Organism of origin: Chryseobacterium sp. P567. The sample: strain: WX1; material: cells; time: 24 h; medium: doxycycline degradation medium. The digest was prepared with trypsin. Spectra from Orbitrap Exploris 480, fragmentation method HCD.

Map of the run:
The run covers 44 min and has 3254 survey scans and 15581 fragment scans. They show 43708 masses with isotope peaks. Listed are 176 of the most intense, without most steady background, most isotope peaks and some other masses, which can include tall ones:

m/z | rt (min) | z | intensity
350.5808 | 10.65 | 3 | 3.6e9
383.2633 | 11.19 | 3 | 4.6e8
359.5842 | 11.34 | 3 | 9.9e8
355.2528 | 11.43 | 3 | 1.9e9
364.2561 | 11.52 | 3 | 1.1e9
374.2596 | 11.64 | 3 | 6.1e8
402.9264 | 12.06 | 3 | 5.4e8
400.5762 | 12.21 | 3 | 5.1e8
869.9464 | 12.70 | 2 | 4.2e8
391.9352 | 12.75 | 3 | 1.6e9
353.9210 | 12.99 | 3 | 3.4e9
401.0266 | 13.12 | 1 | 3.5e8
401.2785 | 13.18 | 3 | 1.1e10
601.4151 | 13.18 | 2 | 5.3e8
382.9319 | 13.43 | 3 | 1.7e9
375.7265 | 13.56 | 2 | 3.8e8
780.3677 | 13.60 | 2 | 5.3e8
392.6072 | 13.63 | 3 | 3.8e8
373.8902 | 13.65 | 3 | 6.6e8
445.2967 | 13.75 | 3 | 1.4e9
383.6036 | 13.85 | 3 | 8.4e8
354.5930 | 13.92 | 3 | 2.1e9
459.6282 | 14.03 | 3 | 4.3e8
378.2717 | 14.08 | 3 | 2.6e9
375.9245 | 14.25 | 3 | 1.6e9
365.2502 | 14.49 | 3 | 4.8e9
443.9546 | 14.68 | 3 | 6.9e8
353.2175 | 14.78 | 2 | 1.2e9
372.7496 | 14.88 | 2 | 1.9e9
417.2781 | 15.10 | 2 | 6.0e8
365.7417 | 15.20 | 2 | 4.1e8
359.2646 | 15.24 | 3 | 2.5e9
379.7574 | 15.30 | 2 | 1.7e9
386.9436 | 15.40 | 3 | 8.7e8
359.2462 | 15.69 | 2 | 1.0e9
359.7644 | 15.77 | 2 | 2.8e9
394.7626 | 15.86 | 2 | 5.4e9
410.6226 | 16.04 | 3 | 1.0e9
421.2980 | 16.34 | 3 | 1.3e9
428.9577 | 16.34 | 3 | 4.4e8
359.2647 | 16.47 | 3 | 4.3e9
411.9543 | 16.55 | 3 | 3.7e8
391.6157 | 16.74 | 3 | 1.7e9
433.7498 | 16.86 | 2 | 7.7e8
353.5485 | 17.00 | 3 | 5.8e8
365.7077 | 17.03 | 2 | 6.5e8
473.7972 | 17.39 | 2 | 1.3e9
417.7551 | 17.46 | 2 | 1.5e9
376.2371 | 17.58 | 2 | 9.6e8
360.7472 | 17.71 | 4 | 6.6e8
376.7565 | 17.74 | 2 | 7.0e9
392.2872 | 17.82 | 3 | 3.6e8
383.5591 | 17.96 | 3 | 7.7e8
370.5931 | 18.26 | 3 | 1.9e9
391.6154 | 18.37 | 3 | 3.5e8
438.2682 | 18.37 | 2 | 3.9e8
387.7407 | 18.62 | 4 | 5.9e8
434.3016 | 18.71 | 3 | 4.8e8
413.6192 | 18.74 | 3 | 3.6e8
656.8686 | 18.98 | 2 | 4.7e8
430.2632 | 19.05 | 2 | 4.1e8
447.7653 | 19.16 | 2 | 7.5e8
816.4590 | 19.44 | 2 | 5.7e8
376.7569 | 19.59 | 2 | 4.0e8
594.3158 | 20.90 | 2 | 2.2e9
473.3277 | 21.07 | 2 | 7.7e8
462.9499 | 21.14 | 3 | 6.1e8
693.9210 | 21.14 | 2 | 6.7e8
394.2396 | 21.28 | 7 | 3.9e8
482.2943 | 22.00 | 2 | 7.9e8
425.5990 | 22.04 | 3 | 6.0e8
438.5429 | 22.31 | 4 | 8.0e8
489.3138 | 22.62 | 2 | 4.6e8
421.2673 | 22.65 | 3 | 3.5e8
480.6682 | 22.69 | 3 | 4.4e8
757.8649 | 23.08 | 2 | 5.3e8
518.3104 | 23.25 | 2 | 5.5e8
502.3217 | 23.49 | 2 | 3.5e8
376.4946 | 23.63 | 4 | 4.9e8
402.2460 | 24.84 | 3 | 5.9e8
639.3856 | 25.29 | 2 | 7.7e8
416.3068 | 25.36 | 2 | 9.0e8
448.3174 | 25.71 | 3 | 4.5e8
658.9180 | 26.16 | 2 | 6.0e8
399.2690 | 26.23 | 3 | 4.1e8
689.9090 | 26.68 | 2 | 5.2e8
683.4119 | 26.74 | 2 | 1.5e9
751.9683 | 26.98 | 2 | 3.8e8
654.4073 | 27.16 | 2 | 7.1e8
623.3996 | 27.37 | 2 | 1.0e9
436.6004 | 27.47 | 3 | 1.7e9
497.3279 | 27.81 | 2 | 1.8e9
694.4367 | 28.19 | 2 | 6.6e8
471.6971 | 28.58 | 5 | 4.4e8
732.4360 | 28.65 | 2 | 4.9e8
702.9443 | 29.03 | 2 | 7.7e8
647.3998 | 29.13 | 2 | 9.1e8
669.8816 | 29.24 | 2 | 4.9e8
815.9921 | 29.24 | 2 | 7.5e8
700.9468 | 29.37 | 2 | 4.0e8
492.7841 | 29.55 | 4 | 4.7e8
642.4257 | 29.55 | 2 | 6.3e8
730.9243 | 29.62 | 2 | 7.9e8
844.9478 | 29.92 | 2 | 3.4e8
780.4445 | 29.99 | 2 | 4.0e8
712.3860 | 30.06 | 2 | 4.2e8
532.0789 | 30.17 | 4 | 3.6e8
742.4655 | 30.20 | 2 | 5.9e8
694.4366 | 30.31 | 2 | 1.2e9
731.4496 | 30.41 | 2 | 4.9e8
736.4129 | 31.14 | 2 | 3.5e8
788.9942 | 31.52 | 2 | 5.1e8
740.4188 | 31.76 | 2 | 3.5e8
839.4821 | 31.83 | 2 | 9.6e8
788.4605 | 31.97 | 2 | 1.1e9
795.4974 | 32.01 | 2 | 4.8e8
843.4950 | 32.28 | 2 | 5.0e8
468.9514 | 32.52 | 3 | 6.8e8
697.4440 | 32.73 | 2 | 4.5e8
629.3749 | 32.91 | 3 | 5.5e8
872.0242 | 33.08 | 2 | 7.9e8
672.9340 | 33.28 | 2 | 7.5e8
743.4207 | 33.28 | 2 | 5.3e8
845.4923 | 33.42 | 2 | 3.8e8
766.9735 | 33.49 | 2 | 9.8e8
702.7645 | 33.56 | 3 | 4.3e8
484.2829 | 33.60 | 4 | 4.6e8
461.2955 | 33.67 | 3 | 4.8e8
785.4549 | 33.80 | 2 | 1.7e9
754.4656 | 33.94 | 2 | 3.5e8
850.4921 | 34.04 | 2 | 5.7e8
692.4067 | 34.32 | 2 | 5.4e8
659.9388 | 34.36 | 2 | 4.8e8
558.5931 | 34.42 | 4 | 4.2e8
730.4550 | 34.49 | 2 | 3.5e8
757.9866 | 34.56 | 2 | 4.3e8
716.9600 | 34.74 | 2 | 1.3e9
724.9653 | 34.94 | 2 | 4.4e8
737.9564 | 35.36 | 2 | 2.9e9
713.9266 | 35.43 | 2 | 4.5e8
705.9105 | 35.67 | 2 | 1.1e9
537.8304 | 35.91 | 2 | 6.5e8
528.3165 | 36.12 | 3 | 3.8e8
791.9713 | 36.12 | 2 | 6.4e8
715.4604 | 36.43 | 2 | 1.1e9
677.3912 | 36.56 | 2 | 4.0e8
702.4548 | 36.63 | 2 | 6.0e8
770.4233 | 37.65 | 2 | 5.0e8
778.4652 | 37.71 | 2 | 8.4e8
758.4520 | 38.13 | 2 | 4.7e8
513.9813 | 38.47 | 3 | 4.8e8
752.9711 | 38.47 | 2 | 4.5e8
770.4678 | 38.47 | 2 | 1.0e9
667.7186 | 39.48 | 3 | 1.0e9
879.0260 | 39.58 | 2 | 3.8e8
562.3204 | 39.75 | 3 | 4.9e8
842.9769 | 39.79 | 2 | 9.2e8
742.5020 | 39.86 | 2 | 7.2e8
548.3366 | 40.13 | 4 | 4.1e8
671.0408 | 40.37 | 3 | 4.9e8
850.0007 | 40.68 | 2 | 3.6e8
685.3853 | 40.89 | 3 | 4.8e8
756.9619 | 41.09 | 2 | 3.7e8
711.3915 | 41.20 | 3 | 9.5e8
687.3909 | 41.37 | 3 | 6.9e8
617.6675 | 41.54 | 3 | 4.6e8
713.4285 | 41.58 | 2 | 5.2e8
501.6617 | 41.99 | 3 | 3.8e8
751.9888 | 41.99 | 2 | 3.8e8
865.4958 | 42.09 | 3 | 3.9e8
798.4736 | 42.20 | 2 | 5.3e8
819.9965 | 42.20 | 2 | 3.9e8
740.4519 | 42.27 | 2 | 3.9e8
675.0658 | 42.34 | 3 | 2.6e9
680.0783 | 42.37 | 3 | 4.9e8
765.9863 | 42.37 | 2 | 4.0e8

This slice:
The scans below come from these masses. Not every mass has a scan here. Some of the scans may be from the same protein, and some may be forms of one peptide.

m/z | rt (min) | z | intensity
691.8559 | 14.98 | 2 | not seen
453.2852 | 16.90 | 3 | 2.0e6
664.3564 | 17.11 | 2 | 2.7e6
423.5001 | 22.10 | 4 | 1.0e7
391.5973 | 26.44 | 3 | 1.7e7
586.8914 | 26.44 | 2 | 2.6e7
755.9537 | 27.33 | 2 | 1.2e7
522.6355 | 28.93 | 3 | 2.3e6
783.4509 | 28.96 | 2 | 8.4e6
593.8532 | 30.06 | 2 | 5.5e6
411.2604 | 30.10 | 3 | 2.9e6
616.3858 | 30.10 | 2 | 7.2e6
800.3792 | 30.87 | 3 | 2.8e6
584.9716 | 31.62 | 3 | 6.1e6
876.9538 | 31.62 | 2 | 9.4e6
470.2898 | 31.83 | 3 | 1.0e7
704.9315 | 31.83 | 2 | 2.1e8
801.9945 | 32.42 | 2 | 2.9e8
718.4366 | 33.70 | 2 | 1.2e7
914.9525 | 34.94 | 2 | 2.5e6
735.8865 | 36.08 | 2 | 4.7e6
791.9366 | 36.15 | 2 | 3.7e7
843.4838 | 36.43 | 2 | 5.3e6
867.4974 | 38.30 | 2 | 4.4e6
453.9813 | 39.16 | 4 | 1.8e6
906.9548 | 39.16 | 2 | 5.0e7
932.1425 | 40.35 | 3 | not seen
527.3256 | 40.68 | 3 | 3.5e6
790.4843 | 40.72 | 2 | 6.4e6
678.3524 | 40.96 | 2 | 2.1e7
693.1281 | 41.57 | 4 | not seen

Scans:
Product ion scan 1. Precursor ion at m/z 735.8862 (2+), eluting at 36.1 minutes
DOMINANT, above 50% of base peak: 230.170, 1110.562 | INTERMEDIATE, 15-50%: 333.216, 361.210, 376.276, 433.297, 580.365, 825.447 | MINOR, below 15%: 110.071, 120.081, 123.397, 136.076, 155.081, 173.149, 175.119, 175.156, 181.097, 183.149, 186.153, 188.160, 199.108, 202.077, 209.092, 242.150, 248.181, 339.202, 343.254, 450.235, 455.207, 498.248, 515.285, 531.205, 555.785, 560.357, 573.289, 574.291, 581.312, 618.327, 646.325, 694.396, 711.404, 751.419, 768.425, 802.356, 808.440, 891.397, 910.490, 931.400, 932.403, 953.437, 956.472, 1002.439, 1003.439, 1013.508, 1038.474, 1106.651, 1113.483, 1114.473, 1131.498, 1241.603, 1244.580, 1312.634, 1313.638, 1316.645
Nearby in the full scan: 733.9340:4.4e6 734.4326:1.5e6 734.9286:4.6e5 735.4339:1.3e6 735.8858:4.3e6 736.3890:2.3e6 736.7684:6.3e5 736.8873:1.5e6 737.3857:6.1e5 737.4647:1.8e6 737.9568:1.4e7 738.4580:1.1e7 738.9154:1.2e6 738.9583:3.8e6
Top candidate: [TMT6plex]-MPGMGGMFGK[TMT6plex]
Match confidence: high
Alternative assignments: none found
Annotation:
  376.28 y1
  433.30 y2
  580.37 y3
  711.40 y4
  768.43 y5
  825.45 y6
  1013.51 y8
  1110.56 y9
  555.79 y9²⁺
  361.21 b1
  515.29 b3
  646.33 b4
  1038.47 b8
  333.22 a1
  618.33 a4
  155.08 int PG
  531.21 int PGMGGM
  120.08 imm. F
  230.17 cleaved tag

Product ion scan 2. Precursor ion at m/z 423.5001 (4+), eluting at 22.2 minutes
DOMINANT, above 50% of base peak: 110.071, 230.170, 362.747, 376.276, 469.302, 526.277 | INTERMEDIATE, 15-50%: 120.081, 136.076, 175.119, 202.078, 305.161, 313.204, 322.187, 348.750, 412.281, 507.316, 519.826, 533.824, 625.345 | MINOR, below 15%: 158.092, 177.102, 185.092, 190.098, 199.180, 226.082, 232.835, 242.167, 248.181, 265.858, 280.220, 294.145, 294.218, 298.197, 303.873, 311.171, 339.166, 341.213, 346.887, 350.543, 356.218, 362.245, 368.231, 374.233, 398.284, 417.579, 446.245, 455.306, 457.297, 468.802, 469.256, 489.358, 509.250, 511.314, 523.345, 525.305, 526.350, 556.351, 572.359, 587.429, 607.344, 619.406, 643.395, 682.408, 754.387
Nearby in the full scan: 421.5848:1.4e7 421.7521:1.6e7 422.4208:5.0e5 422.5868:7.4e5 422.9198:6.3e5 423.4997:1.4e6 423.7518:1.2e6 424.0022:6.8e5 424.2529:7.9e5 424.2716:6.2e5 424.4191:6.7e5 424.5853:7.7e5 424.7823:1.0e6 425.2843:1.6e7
Top candidate: [TMT6plex]-K[TMT6plex]HVNEVGFFR
Match confidence: high
Alternative assignments: none found
Annotation:
  175.12 y1
  322.19 y2
  469.26 y3
  526.28 y4
  625.35 y5
  754.39 y6
  587.43 b1
  294.22 b1²⁺
  362.75 b2²⁺
  242.17 b2³⁺
  412.28 b3²⁺
  469.30 b4²⁺
  313.20 b4³⁺
  533.82 b5²⁺
  356.22 b5³⁺
  158.09 y1-NH3
  305.16 y2-NH3
  509.25 y4-NH3
  525.31 b5-NH3²⁺
  110.07 imm. H
  120.08 imm. F
  230.17 cleaved tag

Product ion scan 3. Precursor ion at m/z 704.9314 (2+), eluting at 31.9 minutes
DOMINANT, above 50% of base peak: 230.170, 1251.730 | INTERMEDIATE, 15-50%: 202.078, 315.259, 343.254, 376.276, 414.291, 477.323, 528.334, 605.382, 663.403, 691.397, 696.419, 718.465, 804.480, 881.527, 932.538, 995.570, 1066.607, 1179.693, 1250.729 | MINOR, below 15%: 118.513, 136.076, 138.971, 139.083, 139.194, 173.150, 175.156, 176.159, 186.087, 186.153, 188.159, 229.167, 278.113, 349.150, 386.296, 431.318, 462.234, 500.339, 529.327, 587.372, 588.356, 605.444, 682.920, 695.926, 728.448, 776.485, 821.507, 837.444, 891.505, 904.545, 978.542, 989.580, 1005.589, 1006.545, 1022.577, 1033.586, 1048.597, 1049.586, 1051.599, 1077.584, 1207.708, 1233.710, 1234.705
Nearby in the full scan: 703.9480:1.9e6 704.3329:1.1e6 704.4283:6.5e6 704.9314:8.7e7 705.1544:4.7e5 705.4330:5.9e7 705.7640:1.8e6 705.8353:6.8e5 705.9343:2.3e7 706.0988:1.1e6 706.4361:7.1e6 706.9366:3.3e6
Top candidate: [TMT6plex]-LANYLQTK[TMT6plex]
Match confidence: high
Alternative assignments: none found
Annotation:
  376.28 y1
  477.32 y2
  605.38 y3
  718.47 y4
  881.53 y5
  995.57 y6
  1066.61 y7
  343.25 b1
  414.29 b2
  528.33 b3
  691.40 b4
  804.48 b5
  932.54 b6
  1033.59 b7
  587.37 y3-H2O
  588.36 y3-NH3
  978.54 y6-NH3
  1048.60 y7-H2O
  1049.59 y7-NH3
  315.26 a1
  386.30 a2
  500.34 a3
  663.40 a4
  776.49 a5
  904.55 a6
  1005.59 a7
  695.93 precursor-H2O²⁺
  696.42 precursor-NH3²⁺
  186.09 int AN
  278.11 int NY
  349.15 int ANY
  462.23 int ANYL
  136.08 imm. Y
  230.17 cleaved tag

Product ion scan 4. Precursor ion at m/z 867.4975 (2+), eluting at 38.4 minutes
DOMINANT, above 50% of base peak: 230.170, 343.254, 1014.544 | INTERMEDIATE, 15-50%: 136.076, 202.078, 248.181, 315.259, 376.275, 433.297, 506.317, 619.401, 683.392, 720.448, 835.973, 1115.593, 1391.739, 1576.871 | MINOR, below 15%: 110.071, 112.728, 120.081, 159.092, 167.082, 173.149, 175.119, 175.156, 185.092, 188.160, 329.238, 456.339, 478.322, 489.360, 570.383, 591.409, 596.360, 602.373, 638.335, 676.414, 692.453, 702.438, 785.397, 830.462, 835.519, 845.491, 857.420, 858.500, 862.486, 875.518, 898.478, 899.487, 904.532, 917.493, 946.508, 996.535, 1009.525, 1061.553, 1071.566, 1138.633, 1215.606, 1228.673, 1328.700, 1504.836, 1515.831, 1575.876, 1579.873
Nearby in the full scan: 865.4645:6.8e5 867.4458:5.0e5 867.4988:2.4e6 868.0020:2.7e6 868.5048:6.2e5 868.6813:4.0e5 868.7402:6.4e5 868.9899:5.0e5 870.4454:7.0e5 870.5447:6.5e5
Top candidate: [TMT6plex]-LYLTPSFSYGK[TMT6plex]
Match confidence: high
Alternative assignments: none found
Annotation:
  376.28 y1
  433.30 y2
  596.36 y3
  683.39 y4
  830.46 y5
  917.49 y6
  1014.54 y7
  1115.59 y8
  1228.67 y9
  1391.74 y10
  343.25 b1
  506.32 b2
  619.40 b3
  720.45 b4
  904.53 b6
  1138.63 b8
  899.49 y6-H2O
  996.54 y7-H2O
  702.44 b4-H2O
  315.26 a1
  478.32 a2
  591.41 a3
  692.45 a4
  858.50 precursor-H2O²⁺
  167.08 int PS-H2O
  185.09 int PS
  120.08 imm. F
  136.08 imm. Y
  230.17 cleaved tag

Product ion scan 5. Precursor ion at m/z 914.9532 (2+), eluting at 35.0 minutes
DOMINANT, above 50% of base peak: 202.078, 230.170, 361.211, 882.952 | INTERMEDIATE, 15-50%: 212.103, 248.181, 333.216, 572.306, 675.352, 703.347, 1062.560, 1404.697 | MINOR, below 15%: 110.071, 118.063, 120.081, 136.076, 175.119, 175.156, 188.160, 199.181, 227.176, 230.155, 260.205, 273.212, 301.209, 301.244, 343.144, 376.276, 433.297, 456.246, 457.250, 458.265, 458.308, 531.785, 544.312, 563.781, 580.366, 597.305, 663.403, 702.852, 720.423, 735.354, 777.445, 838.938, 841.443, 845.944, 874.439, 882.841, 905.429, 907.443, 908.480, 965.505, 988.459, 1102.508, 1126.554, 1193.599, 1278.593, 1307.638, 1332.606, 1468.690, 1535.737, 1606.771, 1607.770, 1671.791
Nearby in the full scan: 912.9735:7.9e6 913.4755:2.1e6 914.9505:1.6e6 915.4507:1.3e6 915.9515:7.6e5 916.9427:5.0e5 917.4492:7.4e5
Against scan 1, the neutral mass is about 358.13 Da heavier. Recurring here: scan 1's b1, y1, y2 and y3. Shifted by that mass: that scan's y5 to 1126.55 (y9 here), y9 to 1468.69 (y12 here).
Top candidate: [TMT6plex]-MPNMPGMGGM[Oxidation]FGK[TMT6plex]
Match confidence: high
Alternative assignments: none found
Annotation:
  376.28 y1
  433.30 y2
  580.37 y3
  841.44 y6
  1126.55 y9
  563.78 y9²⁺
  1468.69 y12
  361.21 b1
  458.27 b2
  572.31 b3
  703.35 b4
  988.46 b7
  1102.51 b9
  663.40 y4-CH4SO
  720.42 y5-CH4SO
  777.45 y6-CH4SO
  908.48 y7-CH4SO
  965.51 y8-CH4SO
  1062.56 y9-CH4SO
  531.79 y9-CH4SO²⁺
  1193.60 y10-CH4SO
  1307.64 y11-CH4SO
  1404.70 y12-CH4SO
  1332.61 b11-CH4SO
  333.22 a1
  544.31 a3
  675.35 a4
  882.95 precursor-CH4SO²⁺
  343.14 int PNM
  120.08 imm. F
  230.17 cleaved tag

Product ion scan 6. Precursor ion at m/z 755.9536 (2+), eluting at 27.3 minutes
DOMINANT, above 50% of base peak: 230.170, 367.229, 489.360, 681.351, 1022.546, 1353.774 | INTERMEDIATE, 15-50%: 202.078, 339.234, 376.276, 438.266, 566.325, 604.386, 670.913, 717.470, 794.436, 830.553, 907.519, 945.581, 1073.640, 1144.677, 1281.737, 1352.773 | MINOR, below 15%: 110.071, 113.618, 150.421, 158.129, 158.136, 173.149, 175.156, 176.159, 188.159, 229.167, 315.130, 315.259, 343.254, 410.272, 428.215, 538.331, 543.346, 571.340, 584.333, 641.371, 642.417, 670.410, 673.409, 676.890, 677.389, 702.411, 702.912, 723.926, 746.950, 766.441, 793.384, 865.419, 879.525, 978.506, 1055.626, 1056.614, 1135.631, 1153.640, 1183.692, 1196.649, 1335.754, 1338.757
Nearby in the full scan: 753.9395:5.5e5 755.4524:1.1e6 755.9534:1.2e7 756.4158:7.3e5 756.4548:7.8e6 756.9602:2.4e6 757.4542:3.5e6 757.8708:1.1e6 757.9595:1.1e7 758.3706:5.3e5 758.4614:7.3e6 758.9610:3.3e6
Top candidate: [TMT6plex]-HAQDIIDLK[TMT6plex]
Match confidence: high
Alternative assignments: none found
Annotation:
  376.28 y1
  489.36 y2
  604.39 y3
  717.47 y4
  830.55 y5
  945.58 y6
  1073.64 y7
  1144.68 y8
  367.23 b1
  438.27 b2
  566.33 b3
  681.35 b4
  794.44 b5
  907.52 b6
  1022.55 b7
  1135.63 b8
  1055.63 y7-H2O
  1056.61 y7-NH3
  339.23 a1
  410.27 a2
  538.33 a3
  766.44 a5
  879.53 a6
  746.95 precursor-H2O²⁺
  315.13 int AQD
  428.22 int AQDI
  110.07 imm. H
  230.17 cleaved tag

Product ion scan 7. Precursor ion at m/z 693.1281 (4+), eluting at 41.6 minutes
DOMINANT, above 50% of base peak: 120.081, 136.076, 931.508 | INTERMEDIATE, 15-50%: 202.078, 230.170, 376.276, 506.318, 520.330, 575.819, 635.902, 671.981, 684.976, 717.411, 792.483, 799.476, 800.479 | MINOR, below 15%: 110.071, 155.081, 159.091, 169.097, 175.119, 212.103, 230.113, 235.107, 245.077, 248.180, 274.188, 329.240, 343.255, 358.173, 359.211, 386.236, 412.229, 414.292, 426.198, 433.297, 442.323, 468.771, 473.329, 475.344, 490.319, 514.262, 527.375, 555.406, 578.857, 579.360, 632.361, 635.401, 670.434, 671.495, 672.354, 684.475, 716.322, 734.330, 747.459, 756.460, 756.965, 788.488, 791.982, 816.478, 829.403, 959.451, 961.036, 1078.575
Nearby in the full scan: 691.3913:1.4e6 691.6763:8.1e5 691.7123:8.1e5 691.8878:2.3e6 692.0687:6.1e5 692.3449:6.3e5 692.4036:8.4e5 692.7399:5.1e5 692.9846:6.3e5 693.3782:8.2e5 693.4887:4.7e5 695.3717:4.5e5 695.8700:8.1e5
Top candidate: [TMT6plex]-IVHDELVDLMGGSQEGINLSGK[TMT6plex]
Match confidence: fairly high
Alternative assignments: none found
Annotation:
  376.28 y1
  433.30 y2
  520.33 y3
  747.46 y5
  343.26 b1
  442.32 b2
  412.23 b5²⁺
  468.77 b6²⁺
  575.82 b8²⁺
  632.36 b9²⁺
  110.07 imm. H
  230.17 cleaved tag

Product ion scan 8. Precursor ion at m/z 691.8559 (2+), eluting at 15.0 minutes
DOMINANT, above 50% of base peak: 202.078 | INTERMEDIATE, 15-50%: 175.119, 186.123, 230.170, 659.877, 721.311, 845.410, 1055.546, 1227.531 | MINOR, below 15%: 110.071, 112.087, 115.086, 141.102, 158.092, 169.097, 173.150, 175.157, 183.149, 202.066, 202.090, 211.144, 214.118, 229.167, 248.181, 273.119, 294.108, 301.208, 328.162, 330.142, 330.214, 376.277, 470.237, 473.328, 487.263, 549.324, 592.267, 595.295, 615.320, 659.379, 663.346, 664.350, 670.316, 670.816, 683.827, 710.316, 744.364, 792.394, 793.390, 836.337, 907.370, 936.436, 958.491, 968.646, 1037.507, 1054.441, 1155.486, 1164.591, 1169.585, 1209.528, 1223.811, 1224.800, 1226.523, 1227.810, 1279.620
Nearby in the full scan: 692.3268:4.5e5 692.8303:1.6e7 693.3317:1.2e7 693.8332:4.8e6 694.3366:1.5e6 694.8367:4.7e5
Top candidate: no peptide assigned

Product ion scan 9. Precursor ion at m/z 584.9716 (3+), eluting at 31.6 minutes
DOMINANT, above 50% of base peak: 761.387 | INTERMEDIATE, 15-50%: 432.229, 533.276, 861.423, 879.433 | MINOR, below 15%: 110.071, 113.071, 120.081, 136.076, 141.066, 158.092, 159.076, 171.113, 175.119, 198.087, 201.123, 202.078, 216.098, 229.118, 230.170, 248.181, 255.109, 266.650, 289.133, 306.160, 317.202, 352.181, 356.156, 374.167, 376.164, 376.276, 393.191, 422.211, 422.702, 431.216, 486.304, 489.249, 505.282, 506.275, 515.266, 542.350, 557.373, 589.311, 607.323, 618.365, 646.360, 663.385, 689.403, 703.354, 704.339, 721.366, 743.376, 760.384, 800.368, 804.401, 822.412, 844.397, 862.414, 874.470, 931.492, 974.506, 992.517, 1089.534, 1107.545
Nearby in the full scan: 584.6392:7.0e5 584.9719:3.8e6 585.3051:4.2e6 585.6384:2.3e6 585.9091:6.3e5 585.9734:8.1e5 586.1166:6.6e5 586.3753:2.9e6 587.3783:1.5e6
Top candidate: [TMT6plex]-SDTLDIGTNTLSMR
Match confidence: high
Alternative assignments: none found
Annotation:
  175.12 y1
  306.16 y2
  393.19 y3
  506.28 y4
  607.32 y5
  721.37 y6
  822.41 y7
  879.43 y8
  992.52 y9
  1107.55 y10
  317.20 b1
  432.23 b2
  533.28 b3
  646.36 b4
  761.39 b5
  874.47 b6
  931.49 b7
  158.09 y1-NH3
  289.13 y2-NH3
  376.16 y3-NH3
  489.25 y4-NH3
  589.31 y5-H2O
  703.35 y6-H2O
  704.34 y6-NH3
  352.18 y6-H2O²⁺
  804.40 y7-H2O
  861.42 y8-H2O
  862.41 y8-NH3
  431.22 y8-H2O²⁺
  974.51 y9-H2O
  1089.53 y10-H2O
  515.27 b3-H2O
  743.38 b5-H2O
  505.28 a3
  618.37 a4
  141.07 int GT-H2O
  159.08 int GT
  171.11 int IG
  198.09 int TN-H2O
  201.12 int LS
  216.10 int TN
  229.12 int LD
  374.17 int GTNT
  230.17 cleaved tag

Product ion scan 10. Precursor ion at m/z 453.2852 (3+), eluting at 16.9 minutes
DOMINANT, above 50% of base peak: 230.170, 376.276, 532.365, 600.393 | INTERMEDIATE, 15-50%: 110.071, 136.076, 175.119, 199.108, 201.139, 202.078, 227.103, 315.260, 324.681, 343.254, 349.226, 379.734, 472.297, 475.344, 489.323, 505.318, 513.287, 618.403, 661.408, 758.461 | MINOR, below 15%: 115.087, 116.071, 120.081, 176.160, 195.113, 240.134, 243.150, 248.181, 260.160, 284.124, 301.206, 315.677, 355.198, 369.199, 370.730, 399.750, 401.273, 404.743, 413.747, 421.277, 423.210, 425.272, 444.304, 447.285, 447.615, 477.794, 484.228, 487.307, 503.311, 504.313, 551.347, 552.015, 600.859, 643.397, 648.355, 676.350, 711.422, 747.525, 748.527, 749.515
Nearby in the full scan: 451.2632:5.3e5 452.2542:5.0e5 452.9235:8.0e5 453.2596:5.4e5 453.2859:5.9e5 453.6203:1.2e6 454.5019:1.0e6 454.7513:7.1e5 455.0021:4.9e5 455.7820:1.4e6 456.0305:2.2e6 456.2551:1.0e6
Top candidate: IEK[TMT6plex]PEGVK[TMT6plex]
Match confidence: fairly high
Alternative assignments: none found
Annotation:
  376.28 y1
  475.34 y2
  532.37 y3
  661.41 y4
  758.46 y5
  379.73 y5²⁺
  600.39 b3
  349.23 b4²⁺
  413.75 b5²⁺
  643.40 y4-H2O
  370.73 y5-H2O²⁺
  404.74 b5-H2O²⁺
  447.29 precursor-H2O³⁺
  447.62 precursor-NH3³⁺
  284.12 int PEG
  230.17 cleaved tag

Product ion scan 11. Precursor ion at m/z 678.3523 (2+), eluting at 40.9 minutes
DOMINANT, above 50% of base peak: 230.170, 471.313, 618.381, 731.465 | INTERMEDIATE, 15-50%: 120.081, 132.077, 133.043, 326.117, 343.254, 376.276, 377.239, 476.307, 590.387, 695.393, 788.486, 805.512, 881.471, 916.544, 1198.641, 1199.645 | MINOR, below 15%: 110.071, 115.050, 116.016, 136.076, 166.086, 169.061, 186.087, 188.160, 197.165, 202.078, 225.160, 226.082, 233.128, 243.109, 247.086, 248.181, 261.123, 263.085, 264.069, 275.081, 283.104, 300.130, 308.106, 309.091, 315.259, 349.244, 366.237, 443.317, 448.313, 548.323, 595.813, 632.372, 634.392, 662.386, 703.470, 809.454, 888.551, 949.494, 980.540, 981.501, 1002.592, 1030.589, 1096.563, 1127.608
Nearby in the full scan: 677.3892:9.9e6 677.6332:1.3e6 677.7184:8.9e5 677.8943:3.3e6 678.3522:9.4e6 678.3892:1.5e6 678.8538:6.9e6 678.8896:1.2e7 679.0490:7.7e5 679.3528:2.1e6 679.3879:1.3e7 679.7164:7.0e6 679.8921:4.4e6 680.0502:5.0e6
Top candidate: [TMT6plex]-IQFLGQNC[Carbamidomethyl]F
Match confidence: high
Alternative assignments: none found
Annotation:
  166.09 y1
  326.12 y2
  343.25 b1
  471.31 b2
  618.38 b3
  731.47 b4
  788.49 b5
  916.54 b6
  1030.59 b7
  308.11 y2-H2O
  315.26 a1
  443.32 a2
  590.39 a3
  703.47 a4
  888.55 a6
  1002.59 a7
  186.09 int GQ
  243.11 int QN
  247.09 int NC[Carbamidomethyl]-CO
  275.08 int NC[Carbamidomethyl]
  300.13 int GQN
  120.08 imm. F
  133.04 imm. C(cam)
  230.17 cleaved tag

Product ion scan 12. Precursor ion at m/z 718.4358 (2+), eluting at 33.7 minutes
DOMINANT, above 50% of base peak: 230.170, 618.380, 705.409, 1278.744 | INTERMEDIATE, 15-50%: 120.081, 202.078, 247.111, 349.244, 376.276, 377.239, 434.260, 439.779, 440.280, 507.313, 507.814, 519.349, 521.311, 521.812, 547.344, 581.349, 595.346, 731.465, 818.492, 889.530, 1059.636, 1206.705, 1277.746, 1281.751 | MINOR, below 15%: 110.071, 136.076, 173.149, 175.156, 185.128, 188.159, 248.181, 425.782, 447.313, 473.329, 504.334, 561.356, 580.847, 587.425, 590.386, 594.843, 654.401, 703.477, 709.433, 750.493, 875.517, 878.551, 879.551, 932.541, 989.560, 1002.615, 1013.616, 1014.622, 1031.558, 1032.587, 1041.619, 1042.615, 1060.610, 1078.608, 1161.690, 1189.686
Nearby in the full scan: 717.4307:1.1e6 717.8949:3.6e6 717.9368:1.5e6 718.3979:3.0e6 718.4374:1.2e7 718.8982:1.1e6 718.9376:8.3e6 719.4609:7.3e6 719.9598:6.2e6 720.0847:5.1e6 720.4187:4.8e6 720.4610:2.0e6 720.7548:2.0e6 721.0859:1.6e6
Top candidate: [TMT6plex]-FGLALSGGGAK[TMT6plex]
Match confidence: high
Alternative assignments: none found
Annotation:
  376.28 y1
  447.31 y2
  504.33 y3
  561.36 y4
  705.41 y6
  889.53 y8
  1002.62 y9
  1059.64 y10
  377.24 b1
  434.26 b2
  547.34 b3
  618.38 b4
  731.47 b5
  818.49 b6
  875.52 b7
  932.54 b8
  989.56 b9
  1041.62 y10-H2O
  1042.62 y10-NH3
  521.31 y10-H2O²⁺
  521.81 y10-NH3²⁺
  349.24 a1
  519.35 a3
  590.39 a4
  709.43 precursor-H2O²⁺
  185.13 int LA
  120.08 imm. F
  230.17 cleaved tag

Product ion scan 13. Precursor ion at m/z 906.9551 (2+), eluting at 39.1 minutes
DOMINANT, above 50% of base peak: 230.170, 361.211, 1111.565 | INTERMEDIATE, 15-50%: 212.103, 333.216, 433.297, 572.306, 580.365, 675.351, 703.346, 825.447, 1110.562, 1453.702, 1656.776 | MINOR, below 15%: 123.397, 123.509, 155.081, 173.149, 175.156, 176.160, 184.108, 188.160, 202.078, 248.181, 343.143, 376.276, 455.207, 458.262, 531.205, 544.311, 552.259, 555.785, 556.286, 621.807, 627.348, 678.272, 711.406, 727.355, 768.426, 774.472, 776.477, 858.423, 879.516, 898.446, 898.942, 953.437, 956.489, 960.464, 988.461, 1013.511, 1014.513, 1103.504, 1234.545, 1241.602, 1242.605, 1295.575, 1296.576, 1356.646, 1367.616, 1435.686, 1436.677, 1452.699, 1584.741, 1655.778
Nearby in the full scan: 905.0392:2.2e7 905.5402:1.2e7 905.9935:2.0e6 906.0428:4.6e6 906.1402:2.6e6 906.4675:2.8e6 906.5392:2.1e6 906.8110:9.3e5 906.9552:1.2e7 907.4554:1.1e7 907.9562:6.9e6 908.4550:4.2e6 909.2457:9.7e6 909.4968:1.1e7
Relative to scan 5, this peptide measures about 16.00 Da lighter. Shared peaks include that scan's b1, b2, b3, b4, b7, y1, y2 and y3. Moved by the same mass, divided by the ion's charge: that scan's y6 to 825.45, y9 to 1110.56, y9²⁺ to 555.79, y12 to 1452.70.
Top candidate: [TMT6plex]-MPNMPGMGGMFGK[TMT6plex]
Match confidence: high
Alternative assignments: none found
Annotation:
  376.28 y1
  433.30 y2
  580.37 y3
  711.41 y4
  768.43 y5
  825.45 y6
  956.49 y7
  1013.51 y8
  1110.56 y9
  555.79 y9²⁺
  1241.60 y10
  1452.70 y12
  361.21 b1
  458.26 b2
  572.31 b3
  703.35 b4
  988.46 b7
  333.22 a1
  544.31 a3
  675.35 a4
  960.46 a7
  898.45 precursor-NH3²⁺
  155.08 int PG
  184.11 int PN-CO
  212.10 int PN
  343.14 int PNM
  531.21 int PGMGGM
  230.17 cleaved tag
  556.29 y9²⁺ 13C
  898.94 precursor-NH3²⁺ 13C
  1014.51 y8 13C
  1111.57 y9 13C

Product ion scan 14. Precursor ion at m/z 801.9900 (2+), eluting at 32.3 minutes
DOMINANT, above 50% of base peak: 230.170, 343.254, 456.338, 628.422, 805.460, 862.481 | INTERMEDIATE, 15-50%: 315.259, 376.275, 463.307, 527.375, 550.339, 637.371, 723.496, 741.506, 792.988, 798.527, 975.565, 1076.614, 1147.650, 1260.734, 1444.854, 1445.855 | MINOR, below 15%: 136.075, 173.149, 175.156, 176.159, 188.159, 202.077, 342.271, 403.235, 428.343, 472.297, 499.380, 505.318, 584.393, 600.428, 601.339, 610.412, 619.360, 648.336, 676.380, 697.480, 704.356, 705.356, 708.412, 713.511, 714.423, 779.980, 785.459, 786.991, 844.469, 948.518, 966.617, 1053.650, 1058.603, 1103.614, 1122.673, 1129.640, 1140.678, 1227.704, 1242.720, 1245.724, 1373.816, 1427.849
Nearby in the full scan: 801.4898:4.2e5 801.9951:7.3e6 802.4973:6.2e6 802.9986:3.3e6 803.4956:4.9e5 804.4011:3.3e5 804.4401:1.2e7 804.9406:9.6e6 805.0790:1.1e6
Top candidate: [TMT6plex]-IIATLGPASSSK[TMT6plex]
Match confidence: fairly high
Alternative assignments: none found
Annotation:
  376.28 y1
  463.31 y2
  550.34 y3
  637.37 y4
  708.41 y5
  805.46 y6
  403.24 y6²⁺
  862.48 y7
  975.57 y8
  1076.61 y9
  1147.65 y10
  1260.73 y11
  343.25 b1
  456.34 b2
  527.38 b3
  628.42 b4
  741.51 b5
  798.53 b6
  966.62 b8
  1053.65 b9
  1140.68 b10
  1227.70 b11
  619.36 y4-H2O
  844.47 y7-H2O
  1058.60 y9-H2O
  1129.64 y10-H2O
  1242.72 y11-H2O
  610.41 b4-H2O
  723.50 b5-H2O
  1122.67 b10-H2O
  315.26 a1
  428.34 a2
  499.38 a3
  600.43 a4
  713.51 a5
  792.99 precursor-H2O²⁺
  230.17 cleaved tag

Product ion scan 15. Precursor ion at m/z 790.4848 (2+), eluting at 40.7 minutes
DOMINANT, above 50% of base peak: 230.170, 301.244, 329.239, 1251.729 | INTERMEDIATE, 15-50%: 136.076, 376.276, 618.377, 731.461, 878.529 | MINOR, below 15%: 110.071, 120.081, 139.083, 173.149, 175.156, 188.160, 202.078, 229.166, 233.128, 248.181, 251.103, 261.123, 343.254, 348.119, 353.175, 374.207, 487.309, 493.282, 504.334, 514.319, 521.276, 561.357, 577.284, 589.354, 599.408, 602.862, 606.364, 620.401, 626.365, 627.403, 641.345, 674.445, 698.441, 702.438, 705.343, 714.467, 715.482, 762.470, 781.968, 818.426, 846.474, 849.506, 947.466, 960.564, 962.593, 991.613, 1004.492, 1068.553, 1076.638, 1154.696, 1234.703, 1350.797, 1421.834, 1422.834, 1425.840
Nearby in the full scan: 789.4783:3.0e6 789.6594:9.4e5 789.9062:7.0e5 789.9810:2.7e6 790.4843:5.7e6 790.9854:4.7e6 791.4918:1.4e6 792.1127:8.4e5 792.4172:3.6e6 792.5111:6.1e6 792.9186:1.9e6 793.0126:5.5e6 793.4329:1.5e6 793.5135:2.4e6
Top candidate: [TMT6plex]-VPYLFLNQK[TMT6plex]
Match confidence: high
Alternative assignments: none found
Annotation:
  376.28 y1
  504.33 y2
  618.38 y3
  731.46 y4
  878.53 y5
  991.61 y6
  1251.73 y8
  626.37 y8²⁺
  329.24 b1
  589.35 b3
  702.44 b4
  849.51 b5
  962.59 b6
  1076.64 b7
  487.31 y2-NH3
  1234.70 y8-NH3
  301.24 a1
  561.36 a3
  674.45 a4
  781.97 precursor-NH3²⁺
  233.13 int PY-CO
  261.12 int PY
  374.21 int PYL
  521.28 int PYLF
  120.08 imm. F
  136.08 imm. Y
  230.17 cleaved tag

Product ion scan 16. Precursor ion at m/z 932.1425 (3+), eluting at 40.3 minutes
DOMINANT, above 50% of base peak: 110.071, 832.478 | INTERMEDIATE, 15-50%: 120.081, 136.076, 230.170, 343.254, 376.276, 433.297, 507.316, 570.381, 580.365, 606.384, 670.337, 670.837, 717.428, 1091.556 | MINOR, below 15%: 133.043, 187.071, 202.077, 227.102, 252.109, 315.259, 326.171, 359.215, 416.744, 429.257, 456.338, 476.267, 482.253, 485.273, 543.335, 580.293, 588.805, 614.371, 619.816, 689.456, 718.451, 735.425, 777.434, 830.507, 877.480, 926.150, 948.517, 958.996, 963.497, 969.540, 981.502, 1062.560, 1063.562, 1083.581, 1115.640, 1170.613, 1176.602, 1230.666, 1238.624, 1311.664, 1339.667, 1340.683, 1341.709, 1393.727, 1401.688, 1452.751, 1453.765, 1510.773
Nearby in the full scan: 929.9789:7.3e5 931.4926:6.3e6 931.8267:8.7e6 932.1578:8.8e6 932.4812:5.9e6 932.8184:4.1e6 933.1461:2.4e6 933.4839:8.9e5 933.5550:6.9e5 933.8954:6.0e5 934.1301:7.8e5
Top candidate: [TMT6plex]-IAEAYGEQFYYDGEVLHFGK[TMT6plex]
Match confidence: high
Alternative assignments: none found
Annotation:
  376.28 y1
  433.30 y2
  580.37 y3
  717.43 y4
  359.22 y4²⁺
  830.51 y5
  1115.64 y8
  1230.67 y9
  1393.73 y10
  343.25 b1
  543.34 b3
  614.37 b4
  777.43 b5
  963.50 b7
  1091.56 b8
  1238.62 b9
  1401.69 b10
  315.26 a1
  1063.56 a8
  187.07 int GE
  110.07 imm. H
  120.08 imm. F
  136.08 imm. Y
  230.17 cleaved tag

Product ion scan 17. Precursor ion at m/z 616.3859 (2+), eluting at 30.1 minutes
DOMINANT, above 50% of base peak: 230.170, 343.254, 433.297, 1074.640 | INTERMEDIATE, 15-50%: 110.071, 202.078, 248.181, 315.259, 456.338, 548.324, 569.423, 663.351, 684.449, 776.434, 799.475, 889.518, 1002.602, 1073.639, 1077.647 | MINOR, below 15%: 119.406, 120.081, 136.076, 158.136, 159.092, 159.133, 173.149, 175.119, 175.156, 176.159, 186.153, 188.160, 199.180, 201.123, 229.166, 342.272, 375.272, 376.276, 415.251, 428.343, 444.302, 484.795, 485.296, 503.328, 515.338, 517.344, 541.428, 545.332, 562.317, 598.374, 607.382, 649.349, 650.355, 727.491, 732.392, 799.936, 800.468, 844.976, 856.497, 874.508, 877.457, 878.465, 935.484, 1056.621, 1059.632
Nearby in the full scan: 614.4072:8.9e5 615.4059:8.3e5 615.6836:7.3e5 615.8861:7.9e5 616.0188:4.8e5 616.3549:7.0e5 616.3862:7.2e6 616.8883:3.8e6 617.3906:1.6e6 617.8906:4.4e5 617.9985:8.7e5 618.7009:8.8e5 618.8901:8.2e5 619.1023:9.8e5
Top candidate: [TMT6plex]-ILIDDGK[TMT6plex]
Match confidence: fairly high
Alternative assignments: none found
Annotation:
  376.28 y1
  433.30 y2
  548.32 y3
  663.35 y4
  776.43 y5
  889.52 y6
  343.25 b1
  456.34 b2
  569.42 b3
  684.45 b4
  799.48 b5
  856.50 b6
  315.26 a1
  428.34 a2
  541.43 a3
  607.38 precursor-H2O²⁺
  230.17 cleaved tag

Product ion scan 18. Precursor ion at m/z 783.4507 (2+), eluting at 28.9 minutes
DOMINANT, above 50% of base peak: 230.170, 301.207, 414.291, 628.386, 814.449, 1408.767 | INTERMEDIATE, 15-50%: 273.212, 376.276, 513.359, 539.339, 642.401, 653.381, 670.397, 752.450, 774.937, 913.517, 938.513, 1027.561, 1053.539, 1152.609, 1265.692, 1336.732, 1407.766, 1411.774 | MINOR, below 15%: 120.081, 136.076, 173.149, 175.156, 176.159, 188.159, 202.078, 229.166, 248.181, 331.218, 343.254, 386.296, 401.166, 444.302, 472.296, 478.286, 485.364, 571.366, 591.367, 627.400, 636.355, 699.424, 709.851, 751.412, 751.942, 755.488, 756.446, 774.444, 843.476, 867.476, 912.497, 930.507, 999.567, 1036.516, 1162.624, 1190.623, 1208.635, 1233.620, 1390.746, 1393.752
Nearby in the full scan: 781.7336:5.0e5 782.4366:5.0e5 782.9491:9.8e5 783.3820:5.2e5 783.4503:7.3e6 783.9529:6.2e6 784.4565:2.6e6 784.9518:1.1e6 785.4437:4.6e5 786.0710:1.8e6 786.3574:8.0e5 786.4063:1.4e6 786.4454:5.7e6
Top candidate: [TMT6plex]-ALVDADVNYK[TMT6plex]
Match confidence: high
Alternative assignments: none found
Annotation:
  376.28 y1
  539.34 y2
  653.38 y3
  752.45 y4
  867.48 y5
  938.51 y6
  1053.54 y7
  1152.61 y8
  1265.69 y9
  301.21 b1
  414.29 b2
  513.36 b3
  628.39 b4
  699.42 b5
  814.45 b6
  913.52 b7
  1027.56 b8
  1190.62 b9
  636.36 y3-NH3
  1036.52 y7-NH3
  273.21 a1
  386.30 a2
  485.36 a3
  999.57 a8
  1162.62 a9
  774.44 precursor-H2O²⁺
  774.94 precursor-NH3²⁺
  401.17 int VDAD
  136.08 imm. Y
  230.17 cleaved tag

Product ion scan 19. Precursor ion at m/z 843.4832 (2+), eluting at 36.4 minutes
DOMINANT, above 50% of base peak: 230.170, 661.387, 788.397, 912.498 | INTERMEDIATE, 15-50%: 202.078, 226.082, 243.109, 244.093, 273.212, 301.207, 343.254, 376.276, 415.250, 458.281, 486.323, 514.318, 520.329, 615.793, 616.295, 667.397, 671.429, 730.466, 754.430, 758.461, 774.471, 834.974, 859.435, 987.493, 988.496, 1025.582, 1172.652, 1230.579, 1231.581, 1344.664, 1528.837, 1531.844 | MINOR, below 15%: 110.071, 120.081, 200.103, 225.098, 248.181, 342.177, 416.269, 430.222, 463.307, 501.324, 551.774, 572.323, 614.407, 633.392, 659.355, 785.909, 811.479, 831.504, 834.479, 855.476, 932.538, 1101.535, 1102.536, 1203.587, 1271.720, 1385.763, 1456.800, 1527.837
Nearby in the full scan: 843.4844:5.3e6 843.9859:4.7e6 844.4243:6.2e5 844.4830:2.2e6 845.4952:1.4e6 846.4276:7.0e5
Top candidate: [TMT6plex]-ANVFLGTSFGSK[TMT6plex]
Match confidence: high
Alternative assignments: none found
Annotation:
  376.28 y1
  463.31 y2
  520.33 y3
  667.40 y4
  754.43 y5
  855.48 y6
  912.50 y7
  1025.58 y8
  1172.65 y9
  1271.72 y10
  1385.76 y11
  301.21 b1
  415.25 b2
  514.32 b3
  661.39 b4
  774.47 b5
  932.54 b7
  273.21 a1
  486.32 a3
  633.39 a4
  834.48 precursor-H2O²⁺
  834.97 precursor-NH3²⁺
  120.08 imm. F
  230.17 cleaved tag

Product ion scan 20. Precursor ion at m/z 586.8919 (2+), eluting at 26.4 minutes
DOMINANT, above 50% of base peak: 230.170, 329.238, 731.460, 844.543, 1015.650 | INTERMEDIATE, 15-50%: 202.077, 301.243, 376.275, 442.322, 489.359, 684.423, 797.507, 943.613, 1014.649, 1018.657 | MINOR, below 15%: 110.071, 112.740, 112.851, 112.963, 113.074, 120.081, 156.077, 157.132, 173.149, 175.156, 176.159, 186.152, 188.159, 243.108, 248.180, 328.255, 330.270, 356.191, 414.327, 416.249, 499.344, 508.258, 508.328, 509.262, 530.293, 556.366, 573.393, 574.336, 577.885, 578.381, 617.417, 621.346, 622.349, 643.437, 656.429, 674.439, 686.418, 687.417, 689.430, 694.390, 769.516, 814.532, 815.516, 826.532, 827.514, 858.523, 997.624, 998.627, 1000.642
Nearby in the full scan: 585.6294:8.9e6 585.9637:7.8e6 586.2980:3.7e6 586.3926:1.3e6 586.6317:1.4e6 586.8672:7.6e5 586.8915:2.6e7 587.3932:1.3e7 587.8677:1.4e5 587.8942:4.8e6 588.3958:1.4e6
Top candidate: [TMT6plex]-VLGGQIK[TMT6plex]
Match confidence: high
Alternative assignments: none found
Annotation:
  376.28 y1
  489.36 y2
  617.42 y3
  674.44 y4
  731.46 y5
  844.54 y6
  329.24 b1
  442.32 b2
  499.34 b3
  556.37 b4
  684.42 b5
  797.51 b6
  656.43 y4-H2O
  827.51 y6-NH3
  301.24 a1
  414.33 a2
  769.52 a6
  577.89 precursor-H2O²⁺
  578.38 precursor-NH3²⁺
  243.11 int GGQ
  356.19 int LGGQ
  230.17 cleaved tag

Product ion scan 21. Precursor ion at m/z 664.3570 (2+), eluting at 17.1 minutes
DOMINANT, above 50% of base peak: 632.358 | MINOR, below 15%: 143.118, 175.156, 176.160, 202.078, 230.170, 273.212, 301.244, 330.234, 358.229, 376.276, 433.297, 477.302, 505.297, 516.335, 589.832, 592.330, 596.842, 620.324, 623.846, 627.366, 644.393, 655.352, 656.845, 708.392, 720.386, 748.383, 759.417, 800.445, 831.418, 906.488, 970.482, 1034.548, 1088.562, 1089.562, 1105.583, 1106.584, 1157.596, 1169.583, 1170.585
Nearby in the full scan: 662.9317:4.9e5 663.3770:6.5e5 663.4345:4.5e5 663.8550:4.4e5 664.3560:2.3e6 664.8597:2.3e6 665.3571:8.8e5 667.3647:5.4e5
Top candidate: [TMT6plex]-QFDQM[Oxidation]GK[TMT6plex]
Match confidence: high
Alternative assignments: none found
Annotation:
  376.28 y1
  433.30 y2
  708.39 y4
  970.48 y6
  358.23 b1
  505.30 b2
  620.32 b3
  748.38 b4
  516.34 y3-CH4SO
  644.39 y4-CH4SO
  759.42 y5-CH4SO
  906.49 y6-CH4SO
  831.42 b5-CH4SO
  330.23 a1
  477.30 a2
  592.33 a3
  720.39 a4
  632.36 precursor-CH4SO²⁺
  655.35 precursor-H2O²⁺
  230.17 cleaved tag

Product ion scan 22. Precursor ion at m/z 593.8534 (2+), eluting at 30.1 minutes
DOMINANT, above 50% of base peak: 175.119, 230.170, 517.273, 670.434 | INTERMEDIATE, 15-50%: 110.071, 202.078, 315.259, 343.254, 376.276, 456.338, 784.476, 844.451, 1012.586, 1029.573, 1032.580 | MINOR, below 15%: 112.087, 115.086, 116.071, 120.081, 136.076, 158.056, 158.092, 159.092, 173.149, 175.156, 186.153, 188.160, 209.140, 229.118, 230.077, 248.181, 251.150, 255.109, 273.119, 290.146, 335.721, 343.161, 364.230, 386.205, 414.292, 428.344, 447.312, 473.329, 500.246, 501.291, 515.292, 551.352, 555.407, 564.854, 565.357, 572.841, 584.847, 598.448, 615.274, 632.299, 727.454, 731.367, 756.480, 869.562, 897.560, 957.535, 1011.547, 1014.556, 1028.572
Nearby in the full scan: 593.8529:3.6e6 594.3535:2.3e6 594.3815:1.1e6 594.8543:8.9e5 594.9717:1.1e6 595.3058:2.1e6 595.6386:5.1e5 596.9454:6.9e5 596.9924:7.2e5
Top candidate: [TMT6plex]-LLVDGGLDR
Match confidence: high
Alternative assignments: none found
Annotation:
  175.12 y1
  290.15 y2
  517.27 y5
  632.30 y6
  731.37 y7
  844.45 y8
  343.25 b1
  456.34 b2
  555.41 b3
  670.43 b4
  727.45 b5
  784.48 b6
  897.56 b7
  1012.59 b8
  158.09 y1-NH3
  273.12 y2-NH3
  386.21 y3-NH3
  500.25 y5-NH3
  615.27 y6-NH3
  315.26 a1
  428.34 a2
  756.48 a6
  869.56 a7
  584.85 precursor-H2O²⁺
  229.12 int LD
  230.08 int DGG
  343.16 int DGGL
  112.09 imm. R-NH3
  230.17 cleaved tag

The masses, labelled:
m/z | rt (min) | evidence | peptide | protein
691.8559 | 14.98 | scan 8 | not assigned | -
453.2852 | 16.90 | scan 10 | IEK[TMT6plex]PEGVK[TMT6plex] | pyk
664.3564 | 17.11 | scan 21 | [TMT6plex]-QFDQM[Oxidation]GK[TMT6plex] | ffh
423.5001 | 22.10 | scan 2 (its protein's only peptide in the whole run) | [TMT6plex]-K[TMT6plex]HVNEVGFFR | 5'(3')-deoxyribonucleotidase (A0A411DKH8) (rests on one peptide)
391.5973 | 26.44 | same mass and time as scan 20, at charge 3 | [TMT6plex]-VLGGQIK[TMT6plex] | ffh
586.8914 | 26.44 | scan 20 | [TMT6plex]-VLGGQIK[TMT6plex] | ffh
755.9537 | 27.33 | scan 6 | [TMT6plex]-HAQDIIDLK[TMT6plex] | pyk
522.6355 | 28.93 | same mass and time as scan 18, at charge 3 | [TMT6plex]-ALVDADVNYK[TMT6plex] | ffh
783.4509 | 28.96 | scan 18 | [TMT6plex]-ALVDADVNYK[TMT6plex] | ffh
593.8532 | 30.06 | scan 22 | [TMT6plex]-LLVDGGLDR | Patatin (A0A411DT57)
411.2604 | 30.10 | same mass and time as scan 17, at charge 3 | [TMT6plex]-ILIDDGK[TMT6plex] | pyk
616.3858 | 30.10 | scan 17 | [TMT6plex]-ILIDDGK[TMT6plex] | pyk
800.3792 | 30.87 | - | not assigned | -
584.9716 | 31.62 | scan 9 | [TMT6plex]-SDTLDIGTNTLSMR | Vgr family protein (A0A411DSY7)
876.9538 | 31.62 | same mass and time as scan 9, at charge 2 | [TMT6plex]-SDTLDIGTNTLSMR | Vgr family protein (A0A411DSY7)
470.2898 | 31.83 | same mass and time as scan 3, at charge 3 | [TMT6plex]-LANYLQTK[TMT6plex] | ffh
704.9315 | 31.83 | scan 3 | [TMT6plex]-LANYLQTK[TMT6plex] | ffh
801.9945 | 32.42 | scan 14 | [TMT6plex]-IIATLGPASSSK[TMT6plex] | pyk
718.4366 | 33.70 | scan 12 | [TMT6plex]-FGLALSGGGAK[TMT6plex] | Patatin (A0A411DT57)
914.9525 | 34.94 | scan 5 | [TMT6plex]-MPNMPGMGGM[Oxidation]FGK[TMT6plex] | ffh
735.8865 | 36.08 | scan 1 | [TMT6plex]-MPGMGGMFGK[TMT6plex] | ffh
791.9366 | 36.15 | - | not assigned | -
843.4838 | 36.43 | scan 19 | [TMT6plex]-ANVFLGTSFGSK[TMT6plex] | Patatin (A0A411DT57)
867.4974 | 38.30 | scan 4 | [TMT6plex]-LYLTPSFSYGK[TMT6plex] | Patatin (A0A411DT57)
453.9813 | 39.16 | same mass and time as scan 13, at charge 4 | [TMT6plex]-MPNMPGMGGMFGK[TMT6plex] | ffh
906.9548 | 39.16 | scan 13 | [TMT6plex]-MPNMPGMGGMFGK[TMT6plex] | ffh
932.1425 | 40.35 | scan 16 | [TMT6plex]-IAEAYGEQFYYDGEVLHFGK[TMT6plex] | Vgr family protein (A0A411DSY7)
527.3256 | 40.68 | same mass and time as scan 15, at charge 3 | [TMT6plex]-VPYLFLNQK[TMT6plex] | Patatin (A0A411DT57)
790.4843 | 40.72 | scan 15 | [TMT6plex]-VPYLFLNQK[TMT6plex] | Patatin (A0A411DT57)
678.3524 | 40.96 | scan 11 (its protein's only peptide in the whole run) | [TMT6plex]-IQFLGQNC[Carbamidomethyl]F | Metal-dependent hydrolase (A0A411DN14) (rests on one peptide)
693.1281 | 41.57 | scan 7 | [TMT6plex]-IVHDELVDLMGGSQEGINLSGK[TMT6plex] | ffh

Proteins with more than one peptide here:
- Scans 1, 3, 5, 7, 13, 18, 20 and 21: 7 peptides of Signal recognition particle protein (ffh, A0A411DI84, Chryseobacterium indologenes). These scans cover residues 37-46, 77-98, 119-126, 149-155, 415-421 and 441-453 of its 453 residues.
- Scans 4, 12, 15, 19 and 22: 5 peptides of Patatin (EU348_21350, A0A411DT57, Chryseobacterium indologenes). These scans cover residues 38-48, 214-222, 655-666, 671-679 and 724-734 of its 787 residues.
- Scans 6, 10, 14 and 17: 4 peptides of Pyruvate kinase (pyk, A0A411DI40, Chryseobacterium indologenes). These scans cover residues 10-21, 124-130, 198-206 and 225-232 of its 481 residues.
- Scans 9 and 16: 2 peptides of Vgr family protein (EU348_20590, A0A411DSY7, Chryseobacterium indologenes). These scans cover residues 281-300 and 676-689 of its 720 residues.